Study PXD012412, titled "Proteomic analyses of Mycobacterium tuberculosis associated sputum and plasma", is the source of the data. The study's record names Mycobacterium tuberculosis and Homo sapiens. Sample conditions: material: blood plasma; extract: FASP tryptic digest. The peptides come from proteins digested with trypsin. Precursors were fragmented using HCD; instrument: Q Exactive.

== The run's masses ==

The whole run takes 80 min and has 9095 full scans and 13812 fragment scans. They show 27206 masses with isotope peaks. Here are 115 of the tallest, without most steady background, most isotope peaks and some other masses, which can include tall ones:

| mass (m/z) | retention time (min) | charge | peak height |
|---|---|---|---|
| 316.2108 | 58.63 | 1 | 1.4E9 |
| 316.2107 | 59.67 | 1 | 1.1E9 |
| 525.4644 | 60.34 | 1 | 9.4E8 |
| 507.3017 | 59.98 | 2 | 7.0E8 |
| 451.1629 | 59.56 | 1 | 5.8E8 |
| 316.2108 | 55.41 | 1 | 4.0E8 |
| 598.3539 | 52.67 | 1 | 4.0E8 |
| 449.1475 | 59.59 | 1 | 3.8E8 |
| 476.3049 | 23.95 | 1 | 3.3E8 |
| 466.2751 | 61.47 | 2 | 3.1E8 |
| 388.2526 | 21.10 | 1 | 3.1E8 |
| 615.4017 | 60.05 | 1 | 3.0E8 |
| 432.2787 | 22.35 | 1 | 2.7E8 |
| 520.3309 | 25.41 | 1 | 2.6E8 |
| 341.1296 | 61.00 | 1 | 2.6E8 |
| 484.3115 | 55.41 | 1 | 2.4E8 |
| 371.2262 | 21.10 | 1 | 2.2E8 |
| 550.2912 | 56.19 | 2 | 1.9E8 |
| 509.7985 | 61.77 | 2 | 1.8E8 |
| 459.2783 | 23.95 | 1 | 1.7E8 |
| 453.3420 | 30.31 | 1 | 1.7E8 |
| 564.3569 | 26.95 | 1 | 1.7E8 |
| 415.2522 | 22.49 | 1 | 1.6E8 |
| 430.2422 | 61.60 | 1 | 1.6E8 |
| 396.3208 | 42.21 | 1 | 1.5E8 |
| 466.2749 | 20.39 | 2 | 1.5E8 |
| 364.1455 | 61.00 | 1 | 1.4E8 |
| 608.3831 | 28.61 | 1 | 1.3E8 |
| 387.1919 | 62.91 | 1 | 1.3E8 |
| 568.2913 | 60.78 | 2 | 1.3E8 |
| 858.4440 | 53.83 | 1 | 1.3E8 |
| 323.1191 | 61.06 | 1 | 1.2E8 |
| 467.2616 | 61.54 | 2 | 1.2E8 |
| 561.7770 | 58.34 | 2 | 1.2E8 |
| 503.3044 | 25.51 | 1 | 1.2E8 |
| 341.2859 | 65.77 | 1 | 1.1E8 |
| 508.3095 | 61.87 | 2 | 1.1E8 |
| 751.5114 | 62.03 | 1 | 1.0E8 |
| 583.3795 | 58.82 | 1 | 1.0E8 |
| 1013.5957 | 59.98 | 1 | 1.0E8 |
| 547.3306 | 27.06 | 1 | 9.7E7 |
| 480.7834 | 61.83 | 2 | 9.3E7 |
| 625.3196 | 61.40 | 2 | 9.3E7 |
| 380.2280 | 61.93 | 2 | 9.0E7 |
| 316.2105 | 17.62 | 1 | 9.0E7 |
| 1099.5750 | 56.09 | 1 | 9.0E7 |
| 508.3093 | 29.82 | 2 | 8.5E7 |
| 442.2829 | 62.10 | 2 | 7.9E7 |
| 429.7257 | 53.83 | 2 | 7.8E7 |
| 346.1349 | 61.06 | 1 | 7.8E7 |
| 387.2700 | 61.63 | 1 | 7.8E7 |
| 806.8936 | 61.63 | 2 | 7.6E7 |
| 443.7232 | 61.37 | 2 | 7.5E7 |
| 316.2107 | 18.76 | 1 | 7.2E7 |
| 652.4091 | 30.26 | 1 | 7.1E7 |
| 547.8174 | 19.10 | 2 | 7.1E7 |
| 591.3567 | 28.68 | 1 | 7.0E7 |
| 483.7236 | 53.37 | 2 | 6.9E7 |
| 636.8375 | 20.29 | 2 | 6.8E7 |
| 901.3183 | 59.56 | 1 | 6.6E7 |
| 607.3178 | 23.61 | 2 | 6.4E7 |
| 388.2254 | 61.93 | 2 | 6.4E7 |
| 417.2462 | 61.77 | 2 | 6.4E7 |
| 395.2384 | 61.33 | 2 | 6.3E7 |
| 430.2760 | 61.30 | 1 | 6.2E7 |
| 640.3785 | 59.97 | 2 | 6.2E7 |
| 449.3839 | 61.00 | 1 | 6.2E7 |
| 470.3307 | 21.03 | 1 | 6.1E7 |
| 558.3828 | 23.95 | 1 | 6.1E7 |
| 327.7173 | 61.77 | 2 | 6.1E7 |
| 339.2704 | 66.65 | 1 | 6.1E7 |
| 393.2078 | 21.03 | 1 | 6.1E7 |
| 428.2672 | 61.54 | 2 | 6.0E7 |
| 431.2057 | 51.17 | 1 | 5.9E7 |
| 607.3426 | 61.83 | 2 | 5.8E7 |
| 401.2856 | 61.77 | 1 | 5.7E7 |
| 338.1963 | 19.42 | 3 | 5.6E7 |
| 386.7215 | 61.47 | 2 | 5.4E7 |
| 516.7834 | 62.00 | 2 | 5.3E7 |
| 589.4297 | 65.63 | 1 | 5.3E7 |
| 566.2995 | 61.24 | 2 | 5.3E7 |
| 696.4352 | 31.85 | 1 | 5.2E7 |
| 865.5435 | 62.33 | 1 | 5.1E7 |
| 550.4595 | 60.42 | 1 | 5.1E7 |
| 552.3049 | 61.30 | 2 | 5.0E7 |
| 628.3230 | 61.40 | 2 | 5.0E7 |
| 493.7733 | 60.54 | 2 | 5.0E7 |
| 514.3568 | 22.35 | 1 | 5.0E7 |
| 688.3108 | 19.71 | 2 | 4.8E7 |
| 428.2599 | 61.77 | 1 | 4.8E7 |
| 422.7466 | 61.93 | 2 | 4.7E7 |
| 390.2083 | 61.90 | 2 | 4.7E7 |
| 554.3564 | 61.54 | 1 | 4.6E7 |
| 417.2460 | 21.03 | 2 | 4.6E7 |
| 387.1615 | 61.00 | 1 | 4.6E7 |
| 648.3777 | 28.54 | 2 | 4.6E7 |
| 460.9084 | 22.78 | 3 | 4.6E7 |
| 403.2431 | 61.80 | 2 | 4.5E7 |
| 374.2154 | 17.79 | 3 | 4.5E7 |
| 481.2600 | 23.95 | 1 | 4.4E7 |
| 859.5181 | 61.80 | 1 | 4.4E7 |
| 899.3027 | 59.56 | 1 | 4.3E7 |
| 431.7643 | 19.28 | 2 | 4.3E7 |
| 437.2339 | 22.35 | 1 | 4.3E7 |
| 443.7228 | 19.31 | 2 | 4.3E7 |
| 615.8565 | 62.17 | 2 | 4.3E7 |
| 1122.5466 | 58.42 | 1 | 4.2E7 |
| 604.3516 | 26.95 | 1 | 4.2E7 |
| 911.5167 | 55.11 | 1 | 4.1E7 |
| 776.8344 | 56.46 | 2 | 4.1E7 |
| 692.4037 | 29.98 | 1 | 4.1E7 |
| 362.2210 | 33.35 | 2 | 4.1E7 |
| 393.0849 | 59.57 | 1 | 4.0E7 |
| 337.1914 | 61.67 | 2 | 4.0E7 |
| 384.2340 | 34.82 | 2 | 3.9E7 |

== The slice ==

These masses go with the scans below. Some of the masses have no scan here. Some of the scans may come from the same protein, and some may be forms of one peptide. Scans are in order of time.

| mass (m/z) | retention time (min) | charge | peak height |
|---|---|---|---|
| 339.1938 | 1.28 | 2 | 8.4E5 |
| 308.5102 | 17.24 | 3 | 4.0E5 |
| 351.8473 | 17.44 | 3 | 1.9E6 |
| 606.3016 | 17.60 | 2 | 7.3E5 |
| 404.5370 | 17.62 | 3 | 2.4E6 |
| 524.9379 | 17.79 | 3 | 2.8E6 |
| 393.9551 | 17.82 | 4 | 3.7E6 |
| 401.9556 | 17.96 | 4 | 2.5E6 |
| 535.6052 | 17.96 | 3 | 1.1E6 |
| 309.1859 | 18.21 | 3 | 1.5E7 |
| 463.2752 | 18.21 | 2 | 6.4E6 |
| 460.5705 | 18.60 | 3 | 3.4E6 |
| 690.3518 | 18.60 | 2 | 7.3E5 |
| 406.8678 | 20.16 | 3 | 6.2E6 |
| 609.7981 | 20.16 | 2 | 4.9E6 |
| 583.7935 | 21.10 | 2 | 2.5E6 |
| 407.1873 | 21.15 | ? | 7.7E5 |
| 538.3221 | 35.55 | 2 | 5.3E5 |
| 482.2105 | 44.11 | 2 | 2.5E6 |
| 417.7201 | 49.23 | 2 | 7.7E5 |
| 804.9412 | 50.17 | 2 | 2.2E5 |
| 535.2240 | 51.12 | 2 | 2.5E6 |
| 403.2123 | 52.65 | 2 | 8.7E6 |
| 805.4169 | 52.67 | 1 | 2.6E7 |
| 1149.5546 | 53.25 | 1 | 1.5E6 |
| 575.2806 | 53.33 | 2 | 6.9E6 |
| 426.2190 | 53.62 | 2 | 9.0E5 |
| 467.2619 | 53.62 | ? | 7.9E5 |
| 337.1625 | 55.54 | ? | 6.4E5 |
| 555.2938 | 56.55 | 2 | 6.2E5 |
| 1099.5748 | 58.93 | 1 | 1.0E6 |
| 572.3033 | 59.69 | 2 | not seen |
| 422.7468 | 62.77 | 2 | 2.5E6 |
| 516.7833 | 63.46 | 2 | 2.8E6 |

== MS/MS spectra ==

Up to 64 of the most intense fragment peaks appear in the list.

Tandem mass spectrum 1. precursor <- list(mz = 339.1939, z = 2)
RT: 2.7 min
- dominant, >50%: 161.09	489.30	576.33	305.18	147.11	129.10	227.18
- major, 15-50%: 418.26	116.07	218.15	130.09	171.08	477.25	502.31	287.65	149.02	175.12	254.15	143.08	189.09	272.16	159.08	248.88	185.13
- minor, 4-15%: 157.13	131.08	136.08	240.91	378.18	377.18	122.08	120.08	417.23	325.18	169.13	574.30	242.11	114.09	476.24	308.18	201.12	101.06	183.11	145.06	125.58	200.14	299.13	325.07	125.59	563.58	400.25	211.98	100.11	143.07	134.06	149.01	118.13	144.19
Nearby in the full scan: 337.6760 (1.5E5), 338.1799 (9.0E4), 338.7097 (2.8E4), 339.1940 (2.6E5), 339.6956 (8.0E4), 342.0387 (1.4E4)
Annotated peaks: y1 at 147.11; y2 at 218.15; y3 at 305.18; y4 at 418.26; y5 at 489.30; y6 at 576.33; b2 at 189.09; y1-H2O at 129.10; y1-NH3 at 130.09; y2-H2O at 200.14; y2-NH3 at 201.12; y4-H2O at 400.25; b2-H2O at 171.08; b3-H2O at 242.11; a2 at 161.09; int. SA-CO at 131.08; int. AL-CO at 157.13; int. SA at 159.08; int. AL at 185.13; int. SAL-H2O at 254.15; int. SAL at 272.16
Candidates, best first:
  TSALSAK (prob. 99%)

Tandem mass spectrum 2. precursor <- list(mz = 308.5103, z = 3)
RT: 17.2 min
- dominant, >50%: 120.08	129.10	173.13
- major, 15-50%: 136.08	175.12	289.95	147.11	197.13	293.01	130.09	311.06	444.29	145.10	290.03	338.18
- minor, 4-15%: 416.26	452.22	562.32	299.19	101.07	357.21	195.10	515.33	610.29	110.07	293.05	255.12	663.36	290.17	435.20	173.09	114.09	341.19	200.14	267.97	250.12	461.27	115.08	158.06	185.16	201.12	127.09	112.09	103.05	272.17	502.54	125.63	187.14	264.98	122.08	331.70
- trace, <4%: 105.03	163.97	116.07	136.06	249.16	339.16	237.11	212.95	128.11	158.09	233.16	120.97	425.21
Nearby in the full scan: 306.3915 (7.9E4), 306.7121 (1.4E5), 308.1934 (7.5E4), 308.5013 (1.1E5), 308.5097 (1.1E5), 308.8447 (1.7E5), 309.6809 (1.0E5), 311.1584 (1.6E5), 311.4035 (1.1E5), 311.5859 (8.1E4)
Annotated peaks: y1 at 147.11; y4 at 461.27; y5 at 562.32; y6 at 663.36; b6(2+) at 331.70; y1-H2O at 129.10; y1-NH3 at 130.09; a2 at 233.16; immonium F at 120.08
Candidates, best first:
  FLTTAKDK (prob. 98%)

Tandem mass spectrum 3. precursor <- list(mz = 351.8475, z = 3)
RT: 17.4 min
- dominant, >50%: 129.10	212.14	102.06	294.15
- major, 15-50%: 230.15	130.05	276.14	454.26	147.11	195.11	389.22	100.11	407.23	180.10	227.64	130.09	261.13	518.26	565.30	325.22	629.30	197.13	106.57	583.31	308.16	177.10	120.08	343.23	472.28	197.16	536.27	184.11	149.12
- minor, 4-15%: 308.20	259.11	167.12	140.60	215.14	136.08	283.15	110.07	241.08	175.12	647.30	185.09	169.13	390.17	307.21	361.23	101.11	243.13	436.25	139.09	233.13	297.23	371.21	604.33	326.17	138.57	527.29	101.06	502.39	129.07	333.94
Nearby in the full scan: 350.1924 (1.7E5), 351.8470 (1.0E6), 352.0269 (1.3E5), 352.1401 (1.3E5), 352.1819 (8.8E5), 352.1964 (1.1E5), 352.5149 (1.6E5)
Annotated peaks: y1 at 147.11; y2 at 294.15; y3 at 407.23; y4 at 536.27; b2 at 276.14; b2(2+) at 138.57; b3 at 389.22; b3(2+) at 195.11; b4 at 518.26; b5 at 647.30; y1-H2O at 129.10; y1-NH3 at 130.09; y2-CH4SO at 230.15; y3-CH4SO at 343.23; y4-CH4SO at 472.28; b2-CH4SO at 212.14; b2-NH3 at 259.11; b3-CH4SO at 325.22; b3-H2O at 371.21; b4-CH4SO at 454.26; b5-CH4SO at 583.31; b5-H2O at 629.30; a1 at 101.11; a3 at 361.23; int. M(+15.99)LE at 390.17; immonium E at 102.06
Candidates, best first:
  KM(+15.99)LEEIM(+15.99)K (prob. 99%)

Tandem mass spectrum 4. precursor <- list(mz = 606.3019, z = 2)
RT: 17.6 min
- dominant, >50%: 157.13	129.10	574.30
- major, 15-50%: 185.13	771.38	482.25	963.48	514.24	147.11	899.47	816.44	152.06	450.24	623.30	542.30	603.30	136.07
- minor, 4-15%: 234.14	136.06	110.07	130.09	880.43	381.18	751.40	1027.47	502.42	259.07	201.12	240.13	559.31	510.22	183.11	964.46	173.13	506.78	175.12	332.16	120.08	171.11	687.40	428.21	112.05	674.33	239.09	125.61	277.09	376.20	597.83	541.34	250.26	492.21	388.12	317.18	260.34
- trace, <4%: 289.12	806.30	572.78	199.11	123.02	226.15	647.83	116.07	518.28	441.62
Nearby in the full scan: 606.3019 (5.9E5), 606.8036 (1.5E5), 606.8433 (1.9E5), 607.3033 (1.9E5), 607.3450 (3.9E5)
Annotated peaks: y1 at 147.11; y2 at 234.14; y3 at 381.18; y4 at 510.22; y5 at 623.30; y6 at 751.40; y6(2+) at 376.20; y7 at 880.43; y8 at 1027.47; y8(2+) at 514.24; b2 at 185.13; b3 at 332.16; y1-H2O at 129.10; y1-NH3 at 130.09; y3-CH4SO at 317.18; y4-H2O at 492.21; y5-CH4SO at 559.31; y6-CH4SO at 687.40; y7-CH4SO at 816.44; y8-CH4SO at 963.48; y8-CH4SO(2+) at 482.25; a2 at 157.13; p-CH4SO(2+) at 574.30
Candidates, best first:
  AIM(+15.99)EKLEM(+15.99)SK (prob. 99%)

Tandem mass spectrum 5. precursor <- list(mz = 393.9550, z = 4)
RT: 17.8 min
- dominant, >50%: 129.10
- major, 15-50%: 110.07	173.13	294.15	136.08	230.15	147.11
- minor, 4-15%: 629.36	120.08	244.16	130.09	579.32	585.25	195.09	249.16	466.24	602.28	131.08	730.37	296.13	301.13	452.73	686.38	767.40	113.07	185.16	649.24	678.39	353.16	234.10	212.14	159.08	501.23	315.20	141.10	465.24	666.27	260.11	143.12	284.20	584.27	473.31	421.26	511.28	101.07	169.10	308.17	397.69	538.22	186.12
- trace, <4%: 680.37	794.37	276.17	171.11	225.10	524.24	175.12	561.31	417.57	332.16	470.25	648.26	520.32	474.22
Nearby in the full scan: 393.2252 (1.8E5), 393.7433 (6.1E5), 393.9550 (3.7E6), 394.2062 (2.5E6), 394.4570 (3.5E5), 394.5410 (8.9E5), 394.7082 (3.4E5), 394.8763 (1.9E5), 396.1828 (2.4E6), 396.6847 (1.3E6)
Annotated peaks: y1 at 147.11; y2 at 294.15; y4 at 538.22; y5 at 666.27; y6 at 794.37; y6(2+) at 397.69; b2 at 159.08; b7 at 680.37; y1-H2O at 129.10; y1-NH3 at 130.09; y2-CH4SO at 230.15; y4-CH4SO at 474.22; y5-CH4SO at 602.28; y5-H2O at 648.26; y5-NH3 at 649.24; y6-CH4SO at 730.37; a2 at 131.08; int. GLL at 284.20; int. GTH at 296.13; int. HGL at 308.17; int. GTHG at 353.16; int. HGLL at 421.26; int. KQED at 501.23; immonium Q at 101.07; immonium H at 110.07
Candidates, best first:
  TGTHGLLVKQEDM(+15.99)K (prob. 99%)

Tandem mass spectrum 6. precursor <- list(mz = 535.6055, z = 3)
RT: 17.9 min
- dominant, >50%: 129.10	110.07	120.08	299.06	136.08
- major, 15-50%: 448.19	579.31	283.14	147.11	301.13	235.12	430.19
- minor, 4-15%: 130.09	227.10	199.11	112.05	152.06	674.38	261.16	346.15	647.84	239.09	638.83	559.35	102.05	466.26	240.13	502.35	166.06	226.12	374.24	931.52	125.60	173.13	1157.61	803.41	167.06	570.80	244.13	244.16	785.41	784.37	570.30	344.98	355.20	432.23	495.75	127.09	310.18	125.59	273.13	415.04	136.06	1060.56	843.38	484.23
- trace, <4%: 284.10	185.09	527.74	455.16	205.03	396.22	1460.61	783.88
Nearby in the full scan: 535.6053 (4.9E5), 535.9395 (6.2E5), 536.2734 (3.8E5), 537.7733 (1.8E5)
Annotated peaks: y1 at 147.11; y2 at 261.16; y3 at 374.24; y5 at 559.35; y6 at 674.38; y7 at 803.41; y8 at 931.52; y8(2+) at 466.26; y9 at 1060.56; y10 at 1157.61; y10(2+) at 579.31; y11(2+) at 647.84; y11(3+) at 432.23; b3 at 448.19; b4(2+) at 273.13; y1-H2O at 129.10; y1-NH3 at 130.09; y2-NH3 at 244.13; y7-H2O at 785.41; y10-H2O(2+) at 570.30; y10-NH3(2+) at 570.80; y11-H2O(2+) at 638.83; b3-H2O at 430.19; b6-H2O at 784.37; a2 at 283.14; int. PE-CO at 199.11; int. PE at 227.10; int. HP at 235.12; int. YH at 301.13; int. PEK at 355.20; int. PEKE at 484.23; immonium E at 102.05; immonium H at 110.07; immonium F at 120.08; immonium Y at 136.08
Candidates, best first:
  FYHPEKEDGKLNK (prob. 99%)

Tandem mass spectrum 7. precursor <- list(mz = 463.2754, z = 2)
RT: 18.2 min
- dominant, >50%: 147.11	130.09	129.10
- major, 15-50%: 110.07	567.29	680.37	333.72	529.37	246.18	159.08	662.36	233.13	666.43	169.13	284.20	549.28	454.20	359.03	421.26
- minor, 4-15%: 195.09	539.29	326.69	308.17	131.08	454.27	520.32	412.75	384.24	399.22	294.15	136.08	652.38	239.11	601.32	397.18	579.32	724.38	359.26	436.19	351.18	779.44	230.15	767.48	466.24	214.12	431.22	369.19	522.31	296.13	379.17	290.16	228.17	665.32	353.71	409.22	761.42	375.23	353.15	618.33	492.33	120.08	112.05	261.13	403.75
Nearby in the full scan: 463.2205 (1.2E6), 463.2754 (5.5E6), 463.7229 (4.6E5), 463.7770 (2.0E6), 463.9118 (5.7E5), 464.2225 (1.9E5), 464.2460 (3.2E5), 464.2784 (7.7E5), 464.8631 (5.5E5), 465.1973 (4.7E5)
Relative to scan 5, the neutral mass is about 647.25 Da lighter. Shared peaks include scan 5's b2, b7 and y1.
Annotated peaks: y1 at 147.11; y2 at 246.18; y3 at 359.26; y5 at 529.37; y6 at 666.43; y6(2+) at 333.72; y7 at 767.48; y7(2+) at 384.24; y8(2+) at 412.75; b2 at 159.08; b4 at 397.18; b5 at 454.20; b6 at 567.29; b7 at 680.37; b8 at 779.44; y1-H2O at 129.10; y1-NH3 at 130.09; y2-H2O at 228.17; y7-H2O(2+) at 375.23; y8-H2O(2+) at 403.75; b4-H2O at 379.17; b5-H2O at 436.19; b6-H2O at 549.28; b7-H2O at 662.36; b8-H2O at 761.42; a2 at 131.08; a4 at 369.19; a6 at 539.29; a7 at 652.38; p-H2O(2+) at 454.27; int. HG at 195.09; int. TH at 239.11; int. GLL at 284.20; int. GTH at 296.13; int. HGL at 308.17; int. GTHG at 353.15; int. THGL at 409.22; int. HGLL at 421.26; immonium H at 110.07
Candidates, best first:
  TGTHGLLVK (prob. 99%)

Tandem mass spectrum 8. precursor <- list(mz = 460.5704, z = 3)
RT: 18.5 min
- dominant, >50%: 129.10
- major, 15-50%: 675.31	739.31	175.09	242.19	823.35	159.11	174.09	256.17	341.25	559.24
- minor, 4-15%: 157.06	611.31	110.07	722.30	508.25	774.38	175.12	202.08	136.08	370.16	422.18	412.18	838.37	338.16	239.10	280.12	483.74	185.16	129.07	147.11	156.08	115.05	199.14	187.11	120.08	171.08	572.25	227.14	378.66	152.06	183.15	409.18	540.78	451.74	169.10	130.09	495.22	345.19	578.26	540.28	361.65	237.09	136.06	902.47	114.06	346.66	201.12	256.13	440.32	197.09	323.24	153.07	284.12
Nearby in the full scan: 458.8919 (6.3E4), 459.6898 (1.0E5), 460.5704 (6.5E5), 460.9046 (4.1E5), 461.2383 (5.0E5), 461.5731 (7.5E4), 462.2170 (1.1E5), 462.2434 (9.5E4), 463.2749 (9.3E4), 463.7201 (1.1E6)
Annotated peaks: y1 at 147.11; y4 at 495.22; y6 at 739.31; y6(2+) at 370.16; y8(2+) at 483.74; y9(2+) at 540.28; b2 at 202.08; y1-H2O at 129.10; y1-NH3 at 130.09; y5-CH4SO at 578.26; y6-CH4SO at 675.31; y6-CH4SO(2+) at 338.16; y7-CH4SO at 774.38; y8-CH4SO at 902.47; y8-CH4SO(2+) at 451.74; b3-NH3 at 284.12; b9-NH3(2+) at 508.25; a2 at 174.09; y9(2+) M+1 at 540.78
Candidates, best first:
  NSVIKVPM(+15.99)M(+15.99)NSK (prob. 99%)

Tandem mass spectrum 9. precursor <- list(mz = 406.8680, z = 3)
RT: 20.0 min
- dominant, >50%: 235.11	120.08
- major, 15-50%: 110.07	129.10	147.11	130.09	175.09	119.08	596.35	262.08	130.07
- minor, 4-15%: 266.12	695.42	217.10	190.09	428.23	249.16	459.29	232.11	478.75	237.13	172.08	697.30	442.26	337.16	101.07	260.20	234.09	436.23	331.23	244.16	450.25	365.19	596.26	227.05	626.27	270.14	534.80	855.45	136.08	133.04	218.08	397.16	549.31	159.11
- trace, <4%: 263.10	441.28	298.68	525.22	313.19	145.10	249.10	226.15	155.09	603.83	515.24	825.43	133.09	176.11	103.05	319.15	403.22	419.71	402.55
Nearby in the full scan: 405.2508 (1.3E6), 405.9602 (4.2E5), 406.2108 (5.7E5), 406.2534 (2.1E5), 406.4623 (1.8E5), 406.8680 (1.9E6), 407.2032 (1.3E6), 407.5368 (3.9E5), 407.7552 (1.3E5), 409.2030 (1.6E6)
Annotated peaks: y1 at 147.11; y2 at 260.20; y3 at 331.23; y4 at 459.29; y5 at 596.35; y5(2+) at 298.68; y6 at 695.42; y7 at 855.45; y7(2+) at 428.23; y8(2+) at 478.75; b2 at 263.10; y1-H2O at 129.10; y1-NH3 at 130.09; y4-H2O at 441.28; y4-NH3 at 442.26; y7-NH3(2+) at 419.71; a2 at 235.11; int. TC(+57.02)-CO at 234.09; int. VH at 237.13; int. TC(+57.02) at 262.08; int. HQ at 266.12; int. QAL at 313.19; int. HQA at 337.16; int. VHQ at 365.19; int. C(+57.02)VH at 397.16; int. VHQA at 436.23; int. HQAL at 450.25; int. C(+57.02)VHQ at 525.22; immonium Q at 101.07; immonium H at 110.07; immonium F at 120.08; immonium C(cam) at 133.04
Candidates, best first:
  DFTC(+57.02)VHQALK (prob. 99%)

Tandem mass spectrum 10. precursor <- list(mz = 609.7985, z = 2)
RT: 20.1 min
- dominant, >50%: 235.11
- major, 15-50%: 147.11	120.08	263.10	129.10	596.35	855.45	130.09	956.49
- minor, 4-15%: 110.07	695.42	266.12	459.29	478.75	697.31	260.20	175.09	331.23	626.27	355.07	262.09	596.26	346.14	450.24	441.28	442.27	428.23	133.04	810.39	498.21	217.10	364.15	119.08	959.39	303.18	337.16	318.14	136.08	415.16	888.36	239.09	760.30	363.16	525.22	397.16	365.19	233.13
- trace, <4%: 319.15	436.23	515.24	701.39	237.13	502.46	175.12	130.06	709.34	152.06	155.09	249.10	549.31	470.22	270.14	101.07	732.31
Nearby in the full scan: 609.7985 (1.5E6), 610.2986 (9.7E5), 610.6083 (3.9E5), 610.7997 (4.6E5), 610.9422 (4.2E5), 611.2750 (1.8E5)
The same neutral mass as scan 9, at another charge and at about the same time. The peaks in common include scan 9's y2, y3, y4, y5, y6, y7, y7(2+) and y8(2+).
Annotated peaks: y1 at 147.11; y2 at 260.20; y3 at 331.23; y4 at 459.29; y5 at 596.35; y6 at 695.42; y7 at 855.45; y7(2+) at 428.23; y8 at 956.49; y8(2+) at 478.75; b2 at 263.10; b3 at 364.15; b6 at 760.30; b7 at 888.36; b8 at 959.39; y1-H2O at 129.10; y1-NH3 at 130.09; y4-H2O at 441.28; y4-NH3 at 442.27; b3-H2O at 346.14; a2 at 235.11; a6 at 732.31; int. VH at 237.13; int. TC(+57.02) at 262.09; int. HQ at 266.12; int. HQA at 337.16; int. VHQ at 365.19; int. C(+57.02)VH at 397.16; int. VHQA at 436.23; int. HQAL at 450.24; int. TC(+57.02)VH at 498.21; int. C(+57.02)VHQ at 525.22; immonium Q at 101.07; immonium H at 110.07; immonium F at 120.08; immonium C(cam) at 133.04
Candidates, best first:
  DFTC(+57.02)VHQALK (prob. 99%)

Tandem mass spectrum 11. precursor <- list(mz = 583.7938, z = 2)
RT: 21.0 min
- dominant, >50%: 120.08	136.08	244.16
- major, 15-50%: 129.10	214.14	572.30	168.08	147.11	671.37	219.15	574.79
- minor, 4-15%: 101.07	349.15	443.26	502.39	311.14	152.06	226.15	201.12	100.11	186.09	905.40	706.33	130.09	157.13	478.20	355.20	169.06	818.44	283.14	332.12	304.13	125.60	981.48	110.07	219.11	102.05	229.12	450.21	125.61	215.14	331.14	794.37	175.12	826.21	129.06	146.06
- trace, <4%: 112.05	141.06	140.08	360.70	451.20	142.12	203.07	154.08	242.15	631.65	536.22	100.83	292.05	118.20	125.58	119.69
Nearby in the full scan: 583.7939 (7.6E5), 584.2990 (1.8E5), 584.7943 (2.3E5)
Annotated peaks: y1 at 147.11; y2 at 244.16; y4 at 443.26; y5 at 572.30; y6 at 671.37; y7 at 818.44; b2 at 186.09; b3 at 349.15; y1-H2O at 129.10; y1-NH3 at 130.09; y2-H2O at 226.15; y3-NH3 at 355.20; b2-H2O at 168.08; b2-NH3 at 169.06; b3-H2O at 331.14; b3-NH3 at 332.12; b4-H2O at 478.20; a1 at 101.07; p-H2O(2+) at 574.79; int. VE-CO at 201.12; int. VE at 229.12; int. YF-CO at 283.14; int. YF at 311.14; immonium E at 102.05; immonium F at 120.08; immonium Y at 136.08
Candidates, best first:
  QGYFVEAQPK (prob. 99%)

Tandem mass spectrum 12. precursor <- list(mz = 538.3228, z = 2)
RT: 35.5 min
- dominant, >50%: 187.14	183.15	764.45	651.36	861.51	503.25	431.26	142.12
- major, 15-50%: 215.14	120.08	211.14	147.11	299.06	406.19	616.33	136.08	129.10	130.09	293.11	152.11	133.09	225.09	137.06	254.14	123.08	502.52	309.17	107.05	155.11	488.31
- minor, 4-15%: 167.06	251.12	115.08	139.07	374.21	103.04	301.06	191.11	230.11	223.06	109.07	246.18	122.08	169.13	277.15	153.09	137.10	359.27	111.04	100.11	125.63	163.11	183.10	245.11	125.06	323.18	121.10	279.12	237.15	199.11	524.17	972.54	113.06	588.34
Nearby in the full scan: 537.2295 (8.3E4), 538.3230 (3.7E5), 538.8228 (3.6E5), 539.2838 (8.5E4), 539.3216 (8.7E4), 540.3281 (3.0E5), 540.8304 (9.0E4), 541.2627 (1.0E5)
Annotated peaks: y1 at 147.11; y2 at 246.18; y3 at 359.27; y4 at 488.31; y5 at 651.36; y6 at 764.45; y7 at 861.51; y7(2+) at 431.26; b2 at 215.14; b5 at 588.34; y1-H2O at 129.10; y1-NH3 at 130.09; a2 at 187.14; int. PLY at 374.21; int. LYE at 406.19; int. PLYE at 503.25; int. PLYEL at 616.33; immonium Y at 136.08
Candidates, best first:
  LTPLYELVK (prob. 99%)

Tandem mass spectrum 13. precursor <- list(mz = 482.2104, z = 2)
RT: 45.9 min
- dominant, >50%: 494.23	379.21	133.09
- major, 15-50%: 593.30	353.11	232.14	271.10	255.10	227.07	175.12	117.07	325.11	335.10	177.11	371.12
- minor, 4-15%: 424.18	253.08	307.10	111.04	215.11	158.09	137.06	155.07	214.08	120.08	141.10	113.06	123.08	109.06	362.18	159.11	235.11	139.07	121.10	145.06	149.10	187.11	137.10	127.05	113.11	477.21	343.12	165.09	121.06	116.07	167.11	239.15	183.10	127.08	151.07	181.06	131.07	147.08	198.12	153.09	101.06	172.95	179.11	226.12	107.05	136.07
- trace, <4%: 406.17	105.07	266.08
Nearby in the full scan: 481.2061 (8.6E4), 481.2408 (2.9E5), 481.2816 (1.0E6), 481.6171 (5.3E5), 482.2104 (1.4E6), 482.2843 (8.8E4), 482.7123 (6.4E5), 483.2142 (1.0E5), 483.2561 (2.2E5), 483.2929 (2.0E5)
Annotated peaks: y1 at 175.12; y2 at 232.14; y3 at 379.21; y4 at 494.23; y5 at 593.30; b2 at 227.07; b4 at 371.12; y1-NH3 at 158.09; y2-NH3 at 215.11; y3-NH3 at 362.18; y4-NH3 at 477.21; b3-H2O at 266.08; b4-H2O at 353.11; a4 at 343.12; int. GS-CO at 117.07; int. GS-H2O at 127.05; int. GS at 145.06; int. SV-CO at 159.11; int. SV at 187.11; immonium F at 120.08
Candidates, best first:
  (-17.03)-QDGSVDFGR (prob. 99%)

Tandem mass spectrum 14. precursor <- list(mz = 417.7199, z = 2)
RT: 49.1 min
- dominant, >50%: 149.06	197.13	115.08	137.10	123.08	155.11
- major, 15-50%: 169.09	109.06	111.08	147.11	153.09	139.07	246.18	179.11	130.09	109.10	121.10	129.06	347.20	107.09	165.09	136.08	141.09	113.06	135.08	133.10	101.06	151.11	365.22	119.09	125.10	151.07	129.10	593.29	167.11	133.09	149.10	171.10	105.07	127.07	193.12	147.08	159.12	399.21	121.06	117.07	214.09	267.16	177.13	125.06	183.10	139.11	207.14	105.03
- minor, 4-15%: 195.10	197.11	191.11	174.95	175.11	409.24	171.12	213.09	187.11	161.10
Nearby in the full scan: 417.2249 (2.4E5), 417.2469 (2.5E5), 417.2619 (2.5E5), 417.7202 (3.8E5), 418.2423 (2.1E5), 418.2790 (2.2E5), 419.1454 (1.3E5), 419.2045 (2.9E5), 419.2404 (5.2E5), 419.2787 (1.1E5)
Annotated peaks: y1 at 147.11; y2 at 246.18; y3 at 409.24; y1-H2O at 129.10; y1-NH3 at 130.09; y5-NH3 at 593.29; a2 at 197.13; immonium Y at 136.08
Candidates, best first:
  (-17.03)-QINSYVK (prob. 90%)

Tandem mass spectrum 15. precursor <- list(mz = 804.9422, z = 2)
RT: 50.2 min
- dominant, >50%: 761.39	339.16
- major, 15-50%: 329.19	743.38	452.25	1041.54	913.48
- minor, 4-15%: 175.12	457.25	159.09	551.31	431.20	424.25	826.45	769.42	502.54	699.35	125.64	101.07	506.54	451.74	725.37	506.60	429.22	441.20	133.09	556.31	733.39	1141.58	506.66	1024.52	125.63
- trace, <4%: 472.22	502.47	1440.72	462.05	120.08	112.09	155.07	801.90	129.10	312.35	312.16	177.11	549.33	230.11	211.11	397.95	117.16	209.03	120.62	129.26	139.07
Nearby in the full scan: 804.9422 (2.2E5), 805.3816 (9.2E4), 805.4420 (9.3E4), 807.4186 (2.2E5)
Annotated peaks: y1 at 175.12; y3 at 329.19; y4 at 457.25; y5 at 556.31; y8 at 769.42; y9 at 826.45; y10 at 913.48; y11 at 1041.54; y3-NH3 at 312.16; y11-NH3 at 1024.52; b2-NH3 at 211.11; b3-NH3 at 339.16; b4-NH3 at 452.25; b5-NH3 at 551.31; a1 at 101.07; int. VVQP at 424.25; immonium R-NH3 at 112.09
Candidates, best first:
  QVQLVQSGGGVVQPGR (prob. 99%)

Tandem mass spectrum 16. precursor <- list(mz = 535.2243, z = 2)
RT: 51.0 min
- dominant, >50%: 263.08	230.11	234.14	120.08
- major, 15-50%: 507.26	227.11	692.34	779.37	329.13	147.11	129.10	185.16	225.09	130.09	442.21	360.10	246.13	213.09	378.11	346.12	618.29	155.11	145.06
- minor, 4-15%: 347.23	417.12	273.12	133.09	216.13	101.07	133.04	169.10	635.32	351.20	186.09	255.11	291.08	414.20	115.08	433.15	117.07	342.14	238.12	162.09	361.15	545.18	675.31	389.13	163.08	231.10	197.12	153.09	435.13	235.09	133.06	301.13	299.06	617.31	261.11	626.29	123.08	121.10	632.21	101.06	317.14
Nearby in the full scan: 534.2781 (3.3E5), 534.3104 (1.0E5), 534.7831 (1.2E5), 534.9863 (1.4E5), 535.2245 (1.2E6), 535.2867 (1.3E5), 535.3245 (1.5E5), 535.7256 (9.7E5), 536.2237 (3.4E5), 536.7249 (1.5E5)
Annotated peaks: y1 at 147.11; y2 at 234.14; y3 at 347.23; y4 at 507.26; y5 at 635.32; y6 at 692.34; y7 at 779.37; b2 at 291.08; b3 at 378.11; b4 at 435.13; y1-H2O at 129.10; y1-NH3 at 130.09; y2-H2O at 216.13; y5-H2O at 617.31; y5-NH3 at 618.29; y6-NH3 at 675.31; b3-H2O at 360.10; b4-H2O at 417.12; b5-H2O at 545.18; a2 at 263.08; int. SG-CO at 117.07; int. SG at 145.06; int. GQ at 186.09; int. SGQ-H2O at 255.11; int. SGQ at 273.12; int. GQC(+57.02) at 346.12; int. C(+57.02)IS at 361.15; int. SGQC(+57.02) at 433.15; immonium Q at 101.07; immonium F at 120.08; immonium C(cam) at 133.04
Candidates, best first:
  C(+39.99)FSGQC(+57.02)ISK (prob. 75%)

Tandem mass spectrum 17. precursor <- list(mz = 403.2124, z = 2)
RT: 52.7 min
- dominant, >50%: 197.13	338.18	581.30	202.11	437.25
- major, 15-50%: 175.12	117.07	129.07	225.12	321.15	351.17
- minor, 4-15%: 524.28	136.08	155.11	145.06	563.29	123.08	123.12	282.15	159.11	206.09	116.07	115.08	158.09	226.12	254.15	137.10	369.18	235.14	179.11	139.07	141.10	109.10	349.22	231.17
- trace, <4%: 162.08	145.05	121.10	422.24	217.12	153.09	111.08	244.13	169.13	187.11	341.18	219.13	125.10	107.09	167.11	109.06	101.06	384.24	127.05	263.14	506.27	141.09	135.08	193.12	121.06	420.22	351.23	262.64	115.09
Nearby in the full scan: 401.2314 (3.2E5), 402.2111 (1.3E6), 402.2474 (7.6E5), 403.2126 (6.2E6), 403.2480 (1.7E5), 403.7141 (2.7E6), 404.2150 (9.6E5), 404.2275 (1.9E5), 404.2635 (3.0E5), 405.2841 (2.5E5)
Annotated peaks: y1 at 175.12; y2 at 338.18; y3 at 437.25; y4 at 524.28; y4(2+) at 262.64; y5 at 581.30; b2 at 225.12; b4 at 369.18; y1-NH3 at 158.09; y2-NH3 at 321.15; y3-NH3 at 420.22; y4-H2O at 506.27; y5-H2O at 563.29; b4-H2O at 351.17; a2 at 197.13; a3 at 254.15; a4 at 341.18; int. GS-CO at 117.07; int. GS-H2O at 127.05; int. GS at 145.06; int. SV-CO at 159.11; int. SV at 187.11; int. GSV-H2O at 226.12; int. VY-CO at 235.14; int. GSV at 244.13; int. VY at 263.14; immonium Y at 136.08
Candidates, best first:
  (-17.03)-QIGSVYR (prob. 99%)

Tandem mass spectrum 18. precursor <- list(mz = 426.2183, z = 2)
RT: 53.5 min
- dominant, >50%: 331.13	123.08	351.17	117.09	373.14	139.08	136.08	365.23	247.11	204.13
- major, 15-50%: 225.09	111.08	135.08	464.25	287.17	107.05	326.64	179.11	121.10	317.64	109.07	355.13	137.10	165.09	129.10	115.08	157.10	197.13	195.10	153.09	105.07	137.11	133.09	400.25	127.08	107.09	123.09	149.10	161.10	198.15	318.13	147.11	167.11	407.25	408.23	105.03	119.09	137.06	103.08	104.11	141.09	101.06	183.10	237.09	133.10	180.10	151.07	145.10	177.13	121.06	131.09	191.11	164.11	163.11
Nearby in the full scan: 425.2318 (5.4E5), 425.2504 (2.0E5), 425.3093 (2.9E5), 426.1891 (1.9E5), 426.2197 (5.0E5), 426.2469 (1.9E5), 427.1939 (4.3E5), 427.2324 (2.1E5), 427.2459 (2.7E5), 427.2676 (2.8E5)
Annotated peaks: y1 at 147.11; y2 at 204.13; y3 at 351.17; y4 at 464.25; y1-H2O at 129.10; y3-CH4SO at 287.17; y4-CH4SO at 400.25; a2 at 247.11; immonium Y at 136.08
Candidates, best first:
  (-17.03)-QYLIM(+15.99)GK (prob. 90%)

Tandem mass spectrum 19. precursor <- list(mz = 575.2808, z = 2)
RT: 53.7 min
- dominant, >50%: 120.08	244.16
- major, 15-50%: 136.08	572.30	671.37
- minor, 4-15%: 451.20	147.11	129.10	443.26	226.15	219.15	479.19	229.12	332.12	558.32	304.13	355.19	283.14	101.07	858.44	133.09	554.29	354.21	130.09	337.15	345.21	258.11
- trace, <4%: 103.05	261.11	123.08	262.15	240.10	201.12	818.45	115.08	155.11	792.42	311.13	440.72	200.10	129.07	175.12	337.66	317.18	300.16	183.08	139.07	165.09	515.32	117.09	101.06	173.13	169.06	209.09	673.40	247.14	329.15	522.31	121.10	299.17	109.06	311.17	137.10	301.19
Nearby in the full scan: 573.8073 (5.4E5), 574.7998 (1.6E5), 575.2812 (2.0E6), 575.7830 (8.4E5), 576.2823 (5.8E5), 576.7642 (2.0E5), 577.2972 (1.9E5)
Against scan 11, the neutral mass is about 17.03 Da lighter. The peaks in common include that scan's y1, y2, y4, y5 and y6. Shifted by that mass: scan 11's b2 to 169.06, b3 to 332.12.
Annotated peaks: y1 at 147.11; y2 at 244.16; y4 at 443.26; y5 at 572.30; y6 at 671.37; b2 at 169.06; b3 at 332.12; b4 at 479.19; y1-H2O at 129.10; y1-NH3 at 130.09; y2-H2O at 226.15; y3-H2O at 354.21; y3-NH3 at 355.19; y5-H2O at 554.29; a3 at 304.13; a4 at 451.20; int. AQ at 200.10; int. VE-CO at 201.12; int. FV-CO at 219.15; int. VE at 229.12; int. FV at 247.14; int. VEA at 300.16; int. EAQ-H2O at 311.13; int. EAQ at 329.15; immonium Q at 101.07; immonium F at 120.08; immonium Y at 136.08
Candidates, best first:
  (-17.03)-QGYFVEAQPK (prob. 99%)

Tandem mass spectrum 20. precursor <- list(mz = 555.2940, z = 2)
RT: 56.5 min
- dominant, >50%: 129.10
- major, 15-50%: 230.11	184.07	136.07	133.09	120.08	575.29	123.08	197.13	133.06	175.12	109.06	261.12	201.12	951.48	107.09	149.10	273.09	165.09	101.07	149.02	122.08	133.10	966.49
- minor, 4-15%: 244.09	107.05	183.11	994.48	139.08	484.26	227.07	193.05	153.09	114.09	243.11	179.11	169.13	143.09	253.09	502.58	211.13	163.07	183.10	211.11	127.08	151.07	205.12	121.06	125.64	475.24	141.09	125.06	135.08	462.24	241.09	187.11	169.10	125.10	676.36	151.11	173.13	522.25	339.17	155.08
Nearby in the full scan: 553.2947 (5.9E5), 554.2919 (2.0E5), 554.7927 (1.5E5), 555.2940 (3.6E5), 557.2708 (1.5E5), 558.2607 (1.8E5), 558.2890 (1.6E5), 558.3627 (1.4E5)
Annotated peaks: y1 at 133.06; y2 at 261.12; y4 at 475.24; b2 at 201.12; b5 at 522.25; y2-H2O at 243.11; y2-NH3 at 244.09; b2-H2O at 183.11; a2 at 173.13; immonium Q at 101.07; immonium F at 120.08
Candidates, best first:
  LSSSFIITQN (prob. 80%)

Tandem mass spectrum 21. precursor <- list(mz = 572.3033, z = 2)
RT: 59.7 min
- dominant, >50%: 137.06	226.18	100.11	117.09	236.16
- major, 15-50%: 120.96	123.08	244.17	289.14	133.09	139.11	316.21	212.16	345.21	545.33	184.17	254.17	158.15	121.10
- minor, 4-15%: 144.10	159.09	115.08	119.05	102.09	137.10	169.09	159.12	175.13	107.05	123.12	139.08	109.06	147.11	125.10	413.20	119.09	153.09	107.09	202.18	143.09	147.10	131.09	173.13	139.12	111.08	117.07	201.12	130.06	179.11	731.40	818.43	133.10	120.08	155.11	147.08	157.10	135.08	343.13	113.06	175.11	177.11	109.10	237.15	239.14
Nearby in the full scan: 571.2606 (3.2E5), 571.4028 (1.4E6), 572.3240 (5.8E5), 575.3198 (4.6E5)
Annotated peaks: y1 at 147.11; y2 at 244.17; y3 at 345.21; y5 at 545.33; y6 at 731.40; y7 at 818.43; b4 at 413.20; immonium W at 159.09
Candidates, best first:
  (-17.03)-QTLSWTVTPK (prob. 90%)

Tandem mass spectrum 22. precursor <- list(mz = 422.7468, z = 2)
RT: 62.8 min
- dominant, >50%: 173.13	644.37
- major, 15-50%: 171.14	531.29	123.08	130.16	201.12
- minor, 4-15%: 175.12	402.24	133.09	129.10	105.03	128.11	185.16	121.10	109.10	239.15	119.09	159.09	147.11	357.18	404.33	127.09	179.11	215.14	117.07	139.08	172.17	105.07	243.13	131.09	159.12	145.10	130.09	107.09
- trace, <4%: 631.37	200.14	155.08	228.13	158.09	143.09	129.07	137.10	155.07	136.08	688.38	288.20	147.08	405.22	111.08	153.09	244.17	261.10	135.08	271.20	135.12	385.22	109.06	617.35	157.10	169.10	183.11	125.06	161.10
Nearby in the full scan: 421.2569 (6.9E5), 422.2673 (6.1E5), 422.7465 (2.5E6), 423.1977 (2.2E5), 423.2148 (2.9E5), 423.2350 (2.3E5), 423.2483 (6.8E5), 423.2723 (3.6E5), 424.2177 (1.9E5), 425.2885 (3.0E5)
Annotated peaks: y1 at 175.12; y2 at 288.20; y3 at 402.24; y4 at 531.29; y5 at 644.37; b2 at 201.12; y1-NH3 at 158.09; y3-NH3 at 385.22; b2-H2O at 183.11; a2 at 173.13; int. NL-CO at 200.14; int. LE-CO at 215.14; int. NL at 228.13; int. LE at 243.13; int. LEN at 357.18
Candidates, best first:
  SILENLR (prob. 85%)

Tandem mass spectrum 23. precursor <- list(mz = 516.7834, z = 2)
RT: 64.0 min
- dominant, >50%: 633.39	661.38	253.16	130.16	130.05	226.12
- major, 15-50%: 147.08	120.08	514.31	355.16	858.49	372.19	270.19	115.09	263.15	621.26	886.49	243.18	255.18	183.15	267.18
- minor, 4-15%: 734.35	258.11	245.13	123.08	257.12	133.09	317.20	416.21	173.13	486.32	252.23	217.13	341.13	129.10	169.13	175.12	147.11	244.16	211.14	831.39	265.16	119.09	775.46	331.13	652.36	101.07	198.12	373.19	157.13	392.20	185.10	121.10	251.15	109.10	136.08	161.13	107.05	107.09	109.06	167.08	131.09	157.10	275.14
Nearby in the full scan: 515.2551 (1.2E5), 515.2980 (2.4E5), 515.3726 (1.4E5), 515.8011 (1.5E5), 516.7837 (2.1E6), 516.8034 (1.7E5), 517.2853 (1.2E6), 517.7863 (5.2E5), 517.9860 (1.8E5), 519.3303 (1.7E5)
Annotated peaks: y1 at 147.08; y3 at 372.19; b2 at 270.19; b4 at 514.31; b5 at 661.38; b7 at 886.49; y1-NH3 at 130.05; y2-H2O at 257.12; y2-NH3 at 258.11; y3-NH3 at 355.16; b2-NH3 at 253.16; a4 at 486.32; a5 at 633.39; a7 at 858.49; int. FPQ at 373.19; int. PFF at 392.20; immonium Q at 101.07; immonium F at 120.08
Candidates, best first:
  IRPFFPQQ (prob. 95%)

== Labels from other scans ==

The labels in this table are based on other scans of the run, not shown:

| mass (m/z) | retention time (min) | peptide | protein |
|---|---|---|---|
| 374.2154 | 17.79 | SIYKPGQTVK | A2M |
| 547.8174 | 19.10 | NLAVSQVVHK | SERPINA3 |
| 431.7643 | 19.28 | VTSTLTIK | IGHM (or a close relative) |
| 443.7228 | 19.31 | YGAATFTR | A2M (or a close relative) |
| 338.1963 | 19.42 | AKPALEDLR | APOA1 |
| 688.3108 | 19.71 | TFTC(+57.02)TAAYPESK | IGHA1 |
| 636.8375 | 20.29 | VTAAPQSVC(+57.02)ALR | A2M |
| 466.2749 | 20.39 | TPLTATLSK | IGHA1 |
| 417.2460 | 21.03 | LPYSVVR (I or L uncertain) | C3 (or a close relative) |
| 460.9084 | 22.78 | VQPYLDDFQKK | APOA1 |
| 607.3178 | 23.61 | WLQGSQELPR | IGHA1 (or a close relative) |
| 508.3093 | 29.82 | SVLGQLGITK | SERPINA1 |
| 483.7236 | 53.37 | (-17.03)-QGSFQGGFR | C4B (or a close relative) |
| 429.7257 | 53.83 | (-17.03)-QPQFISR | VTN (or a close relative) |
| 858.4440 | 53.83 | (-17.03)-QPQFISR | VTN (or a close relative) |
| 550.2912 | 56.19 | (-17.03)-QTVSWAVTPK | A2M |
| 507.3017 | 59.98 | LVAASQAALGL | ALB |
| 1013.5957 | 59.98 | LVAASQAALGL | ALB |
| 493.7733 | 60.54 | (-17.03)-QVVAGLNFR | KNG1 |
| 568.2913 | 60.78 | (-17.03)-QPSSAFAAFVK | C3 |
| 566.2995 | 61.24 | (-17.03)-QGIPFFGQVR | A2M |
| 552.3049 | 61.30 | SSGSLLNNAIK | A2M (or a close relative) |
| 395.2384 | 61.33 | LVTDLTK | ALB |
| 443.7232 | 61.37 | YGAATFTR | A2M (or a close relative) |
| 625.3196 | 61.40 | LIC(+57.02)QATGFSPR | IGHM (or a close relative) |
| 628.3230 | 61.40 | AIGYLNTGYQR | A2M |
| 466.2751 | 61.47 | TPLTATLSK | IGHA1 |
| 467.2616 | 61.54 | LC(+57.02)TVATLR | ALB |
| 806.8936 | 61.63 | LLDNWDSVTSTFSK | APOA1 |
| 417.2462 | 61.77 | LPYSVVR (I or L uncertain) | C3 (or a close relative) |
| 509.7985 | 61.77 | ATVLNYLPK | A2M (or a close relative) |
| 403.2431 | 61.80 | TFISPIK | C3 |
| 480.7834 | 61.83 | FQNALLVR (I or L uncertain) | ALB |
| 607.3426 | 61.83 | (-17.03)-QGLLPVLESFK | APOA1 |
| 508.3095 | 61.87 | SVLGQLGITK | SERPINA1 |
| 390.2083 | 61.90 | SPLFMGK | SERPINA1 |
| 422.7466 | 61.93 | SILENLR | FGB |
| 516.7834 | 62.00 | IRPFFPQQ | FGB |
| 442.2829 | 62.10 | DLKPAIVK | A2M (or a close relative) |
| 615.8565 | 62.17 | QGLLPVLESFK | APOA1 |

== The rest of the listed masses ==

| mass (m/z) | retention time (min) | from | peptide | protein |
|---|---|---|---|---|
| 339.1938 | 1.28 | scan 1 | TSALSAK | GC (or a close relative) |
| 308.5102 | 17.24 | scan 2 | FLTTAKDK | C3 |
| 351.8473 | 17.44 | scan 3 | KM(+15.99)LEEIM(+15.99)K | FGG |
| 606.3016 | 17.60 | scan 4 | AIM(+15.99)EKLEM(+15.99)SK | SERPING1 |
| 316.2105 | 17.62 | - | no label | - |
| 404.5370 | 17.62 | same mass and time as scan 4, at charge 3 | AIM(+15.99)EKLEM(+15.99)SK | SERPING1 |
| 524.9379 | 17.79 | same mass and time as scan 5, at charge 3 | TGTHGLLVKQEDM(+15.99)K | A2M |
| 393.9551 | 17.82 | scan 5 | TGTHGLLVKQEDM(+15.99)K | A2M |
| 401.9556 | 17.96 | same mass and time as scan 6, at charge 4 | FYHPEKEDGKLNK | C3 |
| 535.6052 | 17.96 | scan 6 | FYHPEKEDGKLNK | C3 |
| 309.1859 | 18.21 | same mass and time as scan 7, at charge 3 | TGTHGLLVK | A2M |
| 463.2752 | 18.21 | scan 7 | TGTHGLLVK | A2M |
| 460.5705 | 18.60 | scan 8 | NSVIKVPM(+15.99)M(+15.99)NSK | SERPING1 |
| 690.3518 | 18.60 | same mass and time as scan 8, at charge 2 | NSVIKVPM(+15.99)M(+15.99)NSK | SERPING1 |
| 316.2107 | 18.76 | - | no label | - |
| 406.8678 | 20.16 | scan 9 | DFTC(+57.02)VHQALK | SERPING1 |
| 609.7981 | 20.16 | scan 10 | DFTC(+57.02)VHQALK | SERPING1 |
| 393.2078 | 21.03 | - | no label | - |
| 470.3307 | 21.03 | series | probably a PEG-type polymer or detergent, one of a series with steps of C2H4O | - |
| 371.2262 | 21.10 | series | probably a PEG-type polymer or detergent, one of a series with steps of C2H4O | - |
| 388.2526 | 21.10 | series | probably a PEG-type polymer or detergent, one of a series with steps of C2H4O | - |
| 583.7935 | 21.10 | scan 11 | QGYFVEAQPK | APCS |
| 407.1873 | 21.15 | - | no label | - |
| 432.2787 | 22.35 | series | probably a PEG-type polymer or detergent, one of a series with steps of C2H4O | - |
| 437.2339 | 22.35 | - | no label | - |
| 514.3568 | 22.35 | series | probably a PEG-type polymer or detergent, one of a series with steps of C2H4O | - |
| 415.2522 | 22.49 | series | probably a PEG-type polymer or detergent, one of a series with steps of C2H4O | - |
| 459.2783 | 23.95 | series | probably a PEG-type polymer or detergent, one of a series with steps of C2H4O | - |
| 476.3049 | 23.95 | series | probably a PEG-type polymer or detergent, one of a series with steps of C2H4O | - |
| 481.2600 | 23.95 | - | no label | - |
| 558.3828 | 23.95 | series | probably a PEG-type polymer or detergent, one of a series with steps of C2H4O | - |
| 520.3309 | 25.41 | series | probably a PEG-type polymer or detergent, one of a series with steps of C2H4O | - |
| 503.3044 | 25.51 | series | probably a PEG-type polymer or detergent, one of a series with steps of C2H4O | - |
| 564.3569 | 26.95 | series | probably a PEG-type polymer or detergent, one of a series with steps of C2H4O | - |
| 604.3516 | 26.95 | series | probably a PEG-type polymer or detergent, one of a series with steps of C2H4O | - |
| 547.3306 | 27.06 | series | probably a PEG-type polymer or detergent, one of a series with steps of C2H4O | - |
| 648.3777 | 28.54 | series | probably a PEG-type polymer or detergent, one of a series with steps of C2H4O | - |
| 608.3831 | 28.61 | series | probably a PEG-type polymer or detergent, one of a series with steps of C2H4O | - |
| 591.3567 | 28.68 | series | probably a PEG-type polymer or detergent, one of a series with steps of C2H4O | - |
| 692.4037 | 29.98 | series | probably a PEG-type polymer or detergent, one of a series with steps of C2H4O | - |
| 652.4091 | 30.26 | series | probably a PEG-type polymer or detergent, one of a series with steps of C2H4O | - |
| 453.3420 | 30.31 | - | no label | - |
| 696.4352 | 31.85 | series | probably a PEG-type polymer or detergent, one of a series with steps of C2H4O | - |
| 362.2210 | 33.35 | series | probably a PEG-type polymer or detergent, one of a series with steps of C2H4O | - |
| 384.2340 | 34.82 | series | probably a PEG-type polymer or detergent, one of a series with steps of C2H4O | - |
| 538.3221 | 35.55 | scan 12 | LTPLYELVK | C7 |
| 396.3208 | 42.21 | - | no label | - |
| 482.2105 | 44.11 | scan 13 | (-17.03)-QDGSVDFGR | FGB |
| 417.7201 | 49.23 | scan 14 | (-17.03)-QINSYVK | SERPINA6 |
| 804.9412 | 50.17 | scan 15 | QVQLVQSGGGVVQPGR | Immunoglobulin gamma-1 heavy chain (P0DOX5) |
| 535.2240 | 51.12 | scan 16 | C(+39.99)FSGQC(+57.02)ISK (uncertain) | C7, if the peptide is right |
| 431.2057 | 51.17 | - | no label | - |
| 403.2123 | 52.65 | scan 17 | (-17.03)-QIGSVYR | HRG |
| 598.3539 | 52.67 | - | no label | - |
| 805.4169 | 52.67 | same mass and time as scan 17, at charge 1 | (-17.03)-QIGSVYR | HRG |
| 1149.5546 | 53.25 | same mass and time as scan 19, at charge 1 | (-17.03)-QGYFVEAQPK | APCS |
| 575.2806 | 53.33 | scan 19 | (-17.03)-QGYFVEAQPK | APCS |
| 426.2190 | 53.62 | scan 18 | (-17.03)-QYLIM(+15.99)GK | C5 |
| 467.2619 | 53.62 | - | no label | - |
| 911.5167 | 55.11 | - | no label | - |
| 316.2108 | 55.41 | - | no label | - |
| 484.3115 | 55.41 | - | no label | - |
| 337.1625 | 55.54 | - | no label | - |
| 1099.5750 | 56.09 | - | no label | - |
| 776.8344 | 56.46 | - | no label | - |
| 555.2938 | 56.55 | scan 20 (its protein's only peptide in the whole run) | LSSSFIITQN (uncertain) | F10, if the peptide is right (rests on one peptide) |
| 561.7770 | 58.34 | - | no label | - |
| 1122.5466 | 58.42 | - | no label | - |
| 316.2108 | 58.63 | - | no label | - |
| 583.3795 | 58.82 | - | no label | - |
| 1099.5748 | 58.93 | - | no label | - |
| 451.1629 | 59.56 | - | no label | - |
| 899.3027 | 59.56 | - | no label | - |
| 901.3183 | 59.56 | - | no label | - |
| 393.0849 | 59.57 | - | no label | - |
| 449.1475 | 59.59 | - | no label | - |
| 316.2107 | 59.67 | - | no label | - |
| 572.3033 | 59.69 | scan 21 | (-17.03)-QTLSWTVTPK | PZP |
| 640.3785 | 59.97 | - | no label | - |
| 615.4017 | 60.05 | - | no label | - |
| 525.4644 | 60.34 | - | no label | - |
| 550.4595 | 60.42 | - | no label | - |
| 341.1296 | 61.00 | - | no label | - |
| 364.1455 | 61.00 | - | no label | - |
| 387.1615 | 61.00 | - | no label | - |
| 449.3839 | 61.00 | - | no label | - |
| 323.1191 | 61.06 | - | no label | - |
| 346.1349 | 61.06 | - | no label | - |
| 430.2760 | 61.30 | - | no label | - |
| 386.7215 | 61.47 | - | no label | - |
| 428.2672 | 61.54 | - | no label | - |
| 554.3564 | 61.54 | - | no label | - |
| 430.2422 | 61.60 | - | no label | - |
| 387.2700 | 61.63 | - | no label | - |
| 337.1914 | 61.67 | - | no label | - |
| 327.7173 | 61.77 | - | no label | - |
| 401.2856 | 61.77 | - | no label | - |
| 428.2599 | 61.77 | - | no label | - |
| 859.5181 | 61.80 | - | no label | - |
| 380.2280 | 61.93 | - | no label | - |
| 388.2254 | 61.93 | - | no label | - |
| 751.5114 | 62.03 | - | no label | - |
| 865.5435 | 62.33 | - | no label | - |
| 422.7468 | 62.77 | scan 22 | SILENLR | FGB |
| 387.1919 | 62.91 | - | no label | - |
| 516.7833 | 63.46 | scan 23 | IRPFFPQQ | FGB |
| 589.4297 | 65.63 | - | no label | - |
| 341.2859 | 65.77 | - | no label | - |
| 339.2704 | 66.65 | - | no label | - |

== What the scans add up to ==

- Scans 2 and 6: 2 peptides of Complement C3 (C3, P01024). These scans cover residues 1210-1217 and 1492-1504 of its 1663 residues.
- Scans 4, 8, 9 and 10: 3 peptides of Plasma protease C1 inhibitor (SERPING1, P05155). These scans cover residues 202-211, 317-328 and 381-390 of its 500 residues.
- Scans 5 and 7: 2 peptides of Alpha-2-macroglobulin (A2M, P01023). These scans cover residues 508-521 of its 1474 residues.
- Scans 13, 22 and 23: 3 peptides of Fibrinogen beta chain (FGB, P02675). These scans cover residues 200-206, 286-294 and 484-491 of its 491 residues.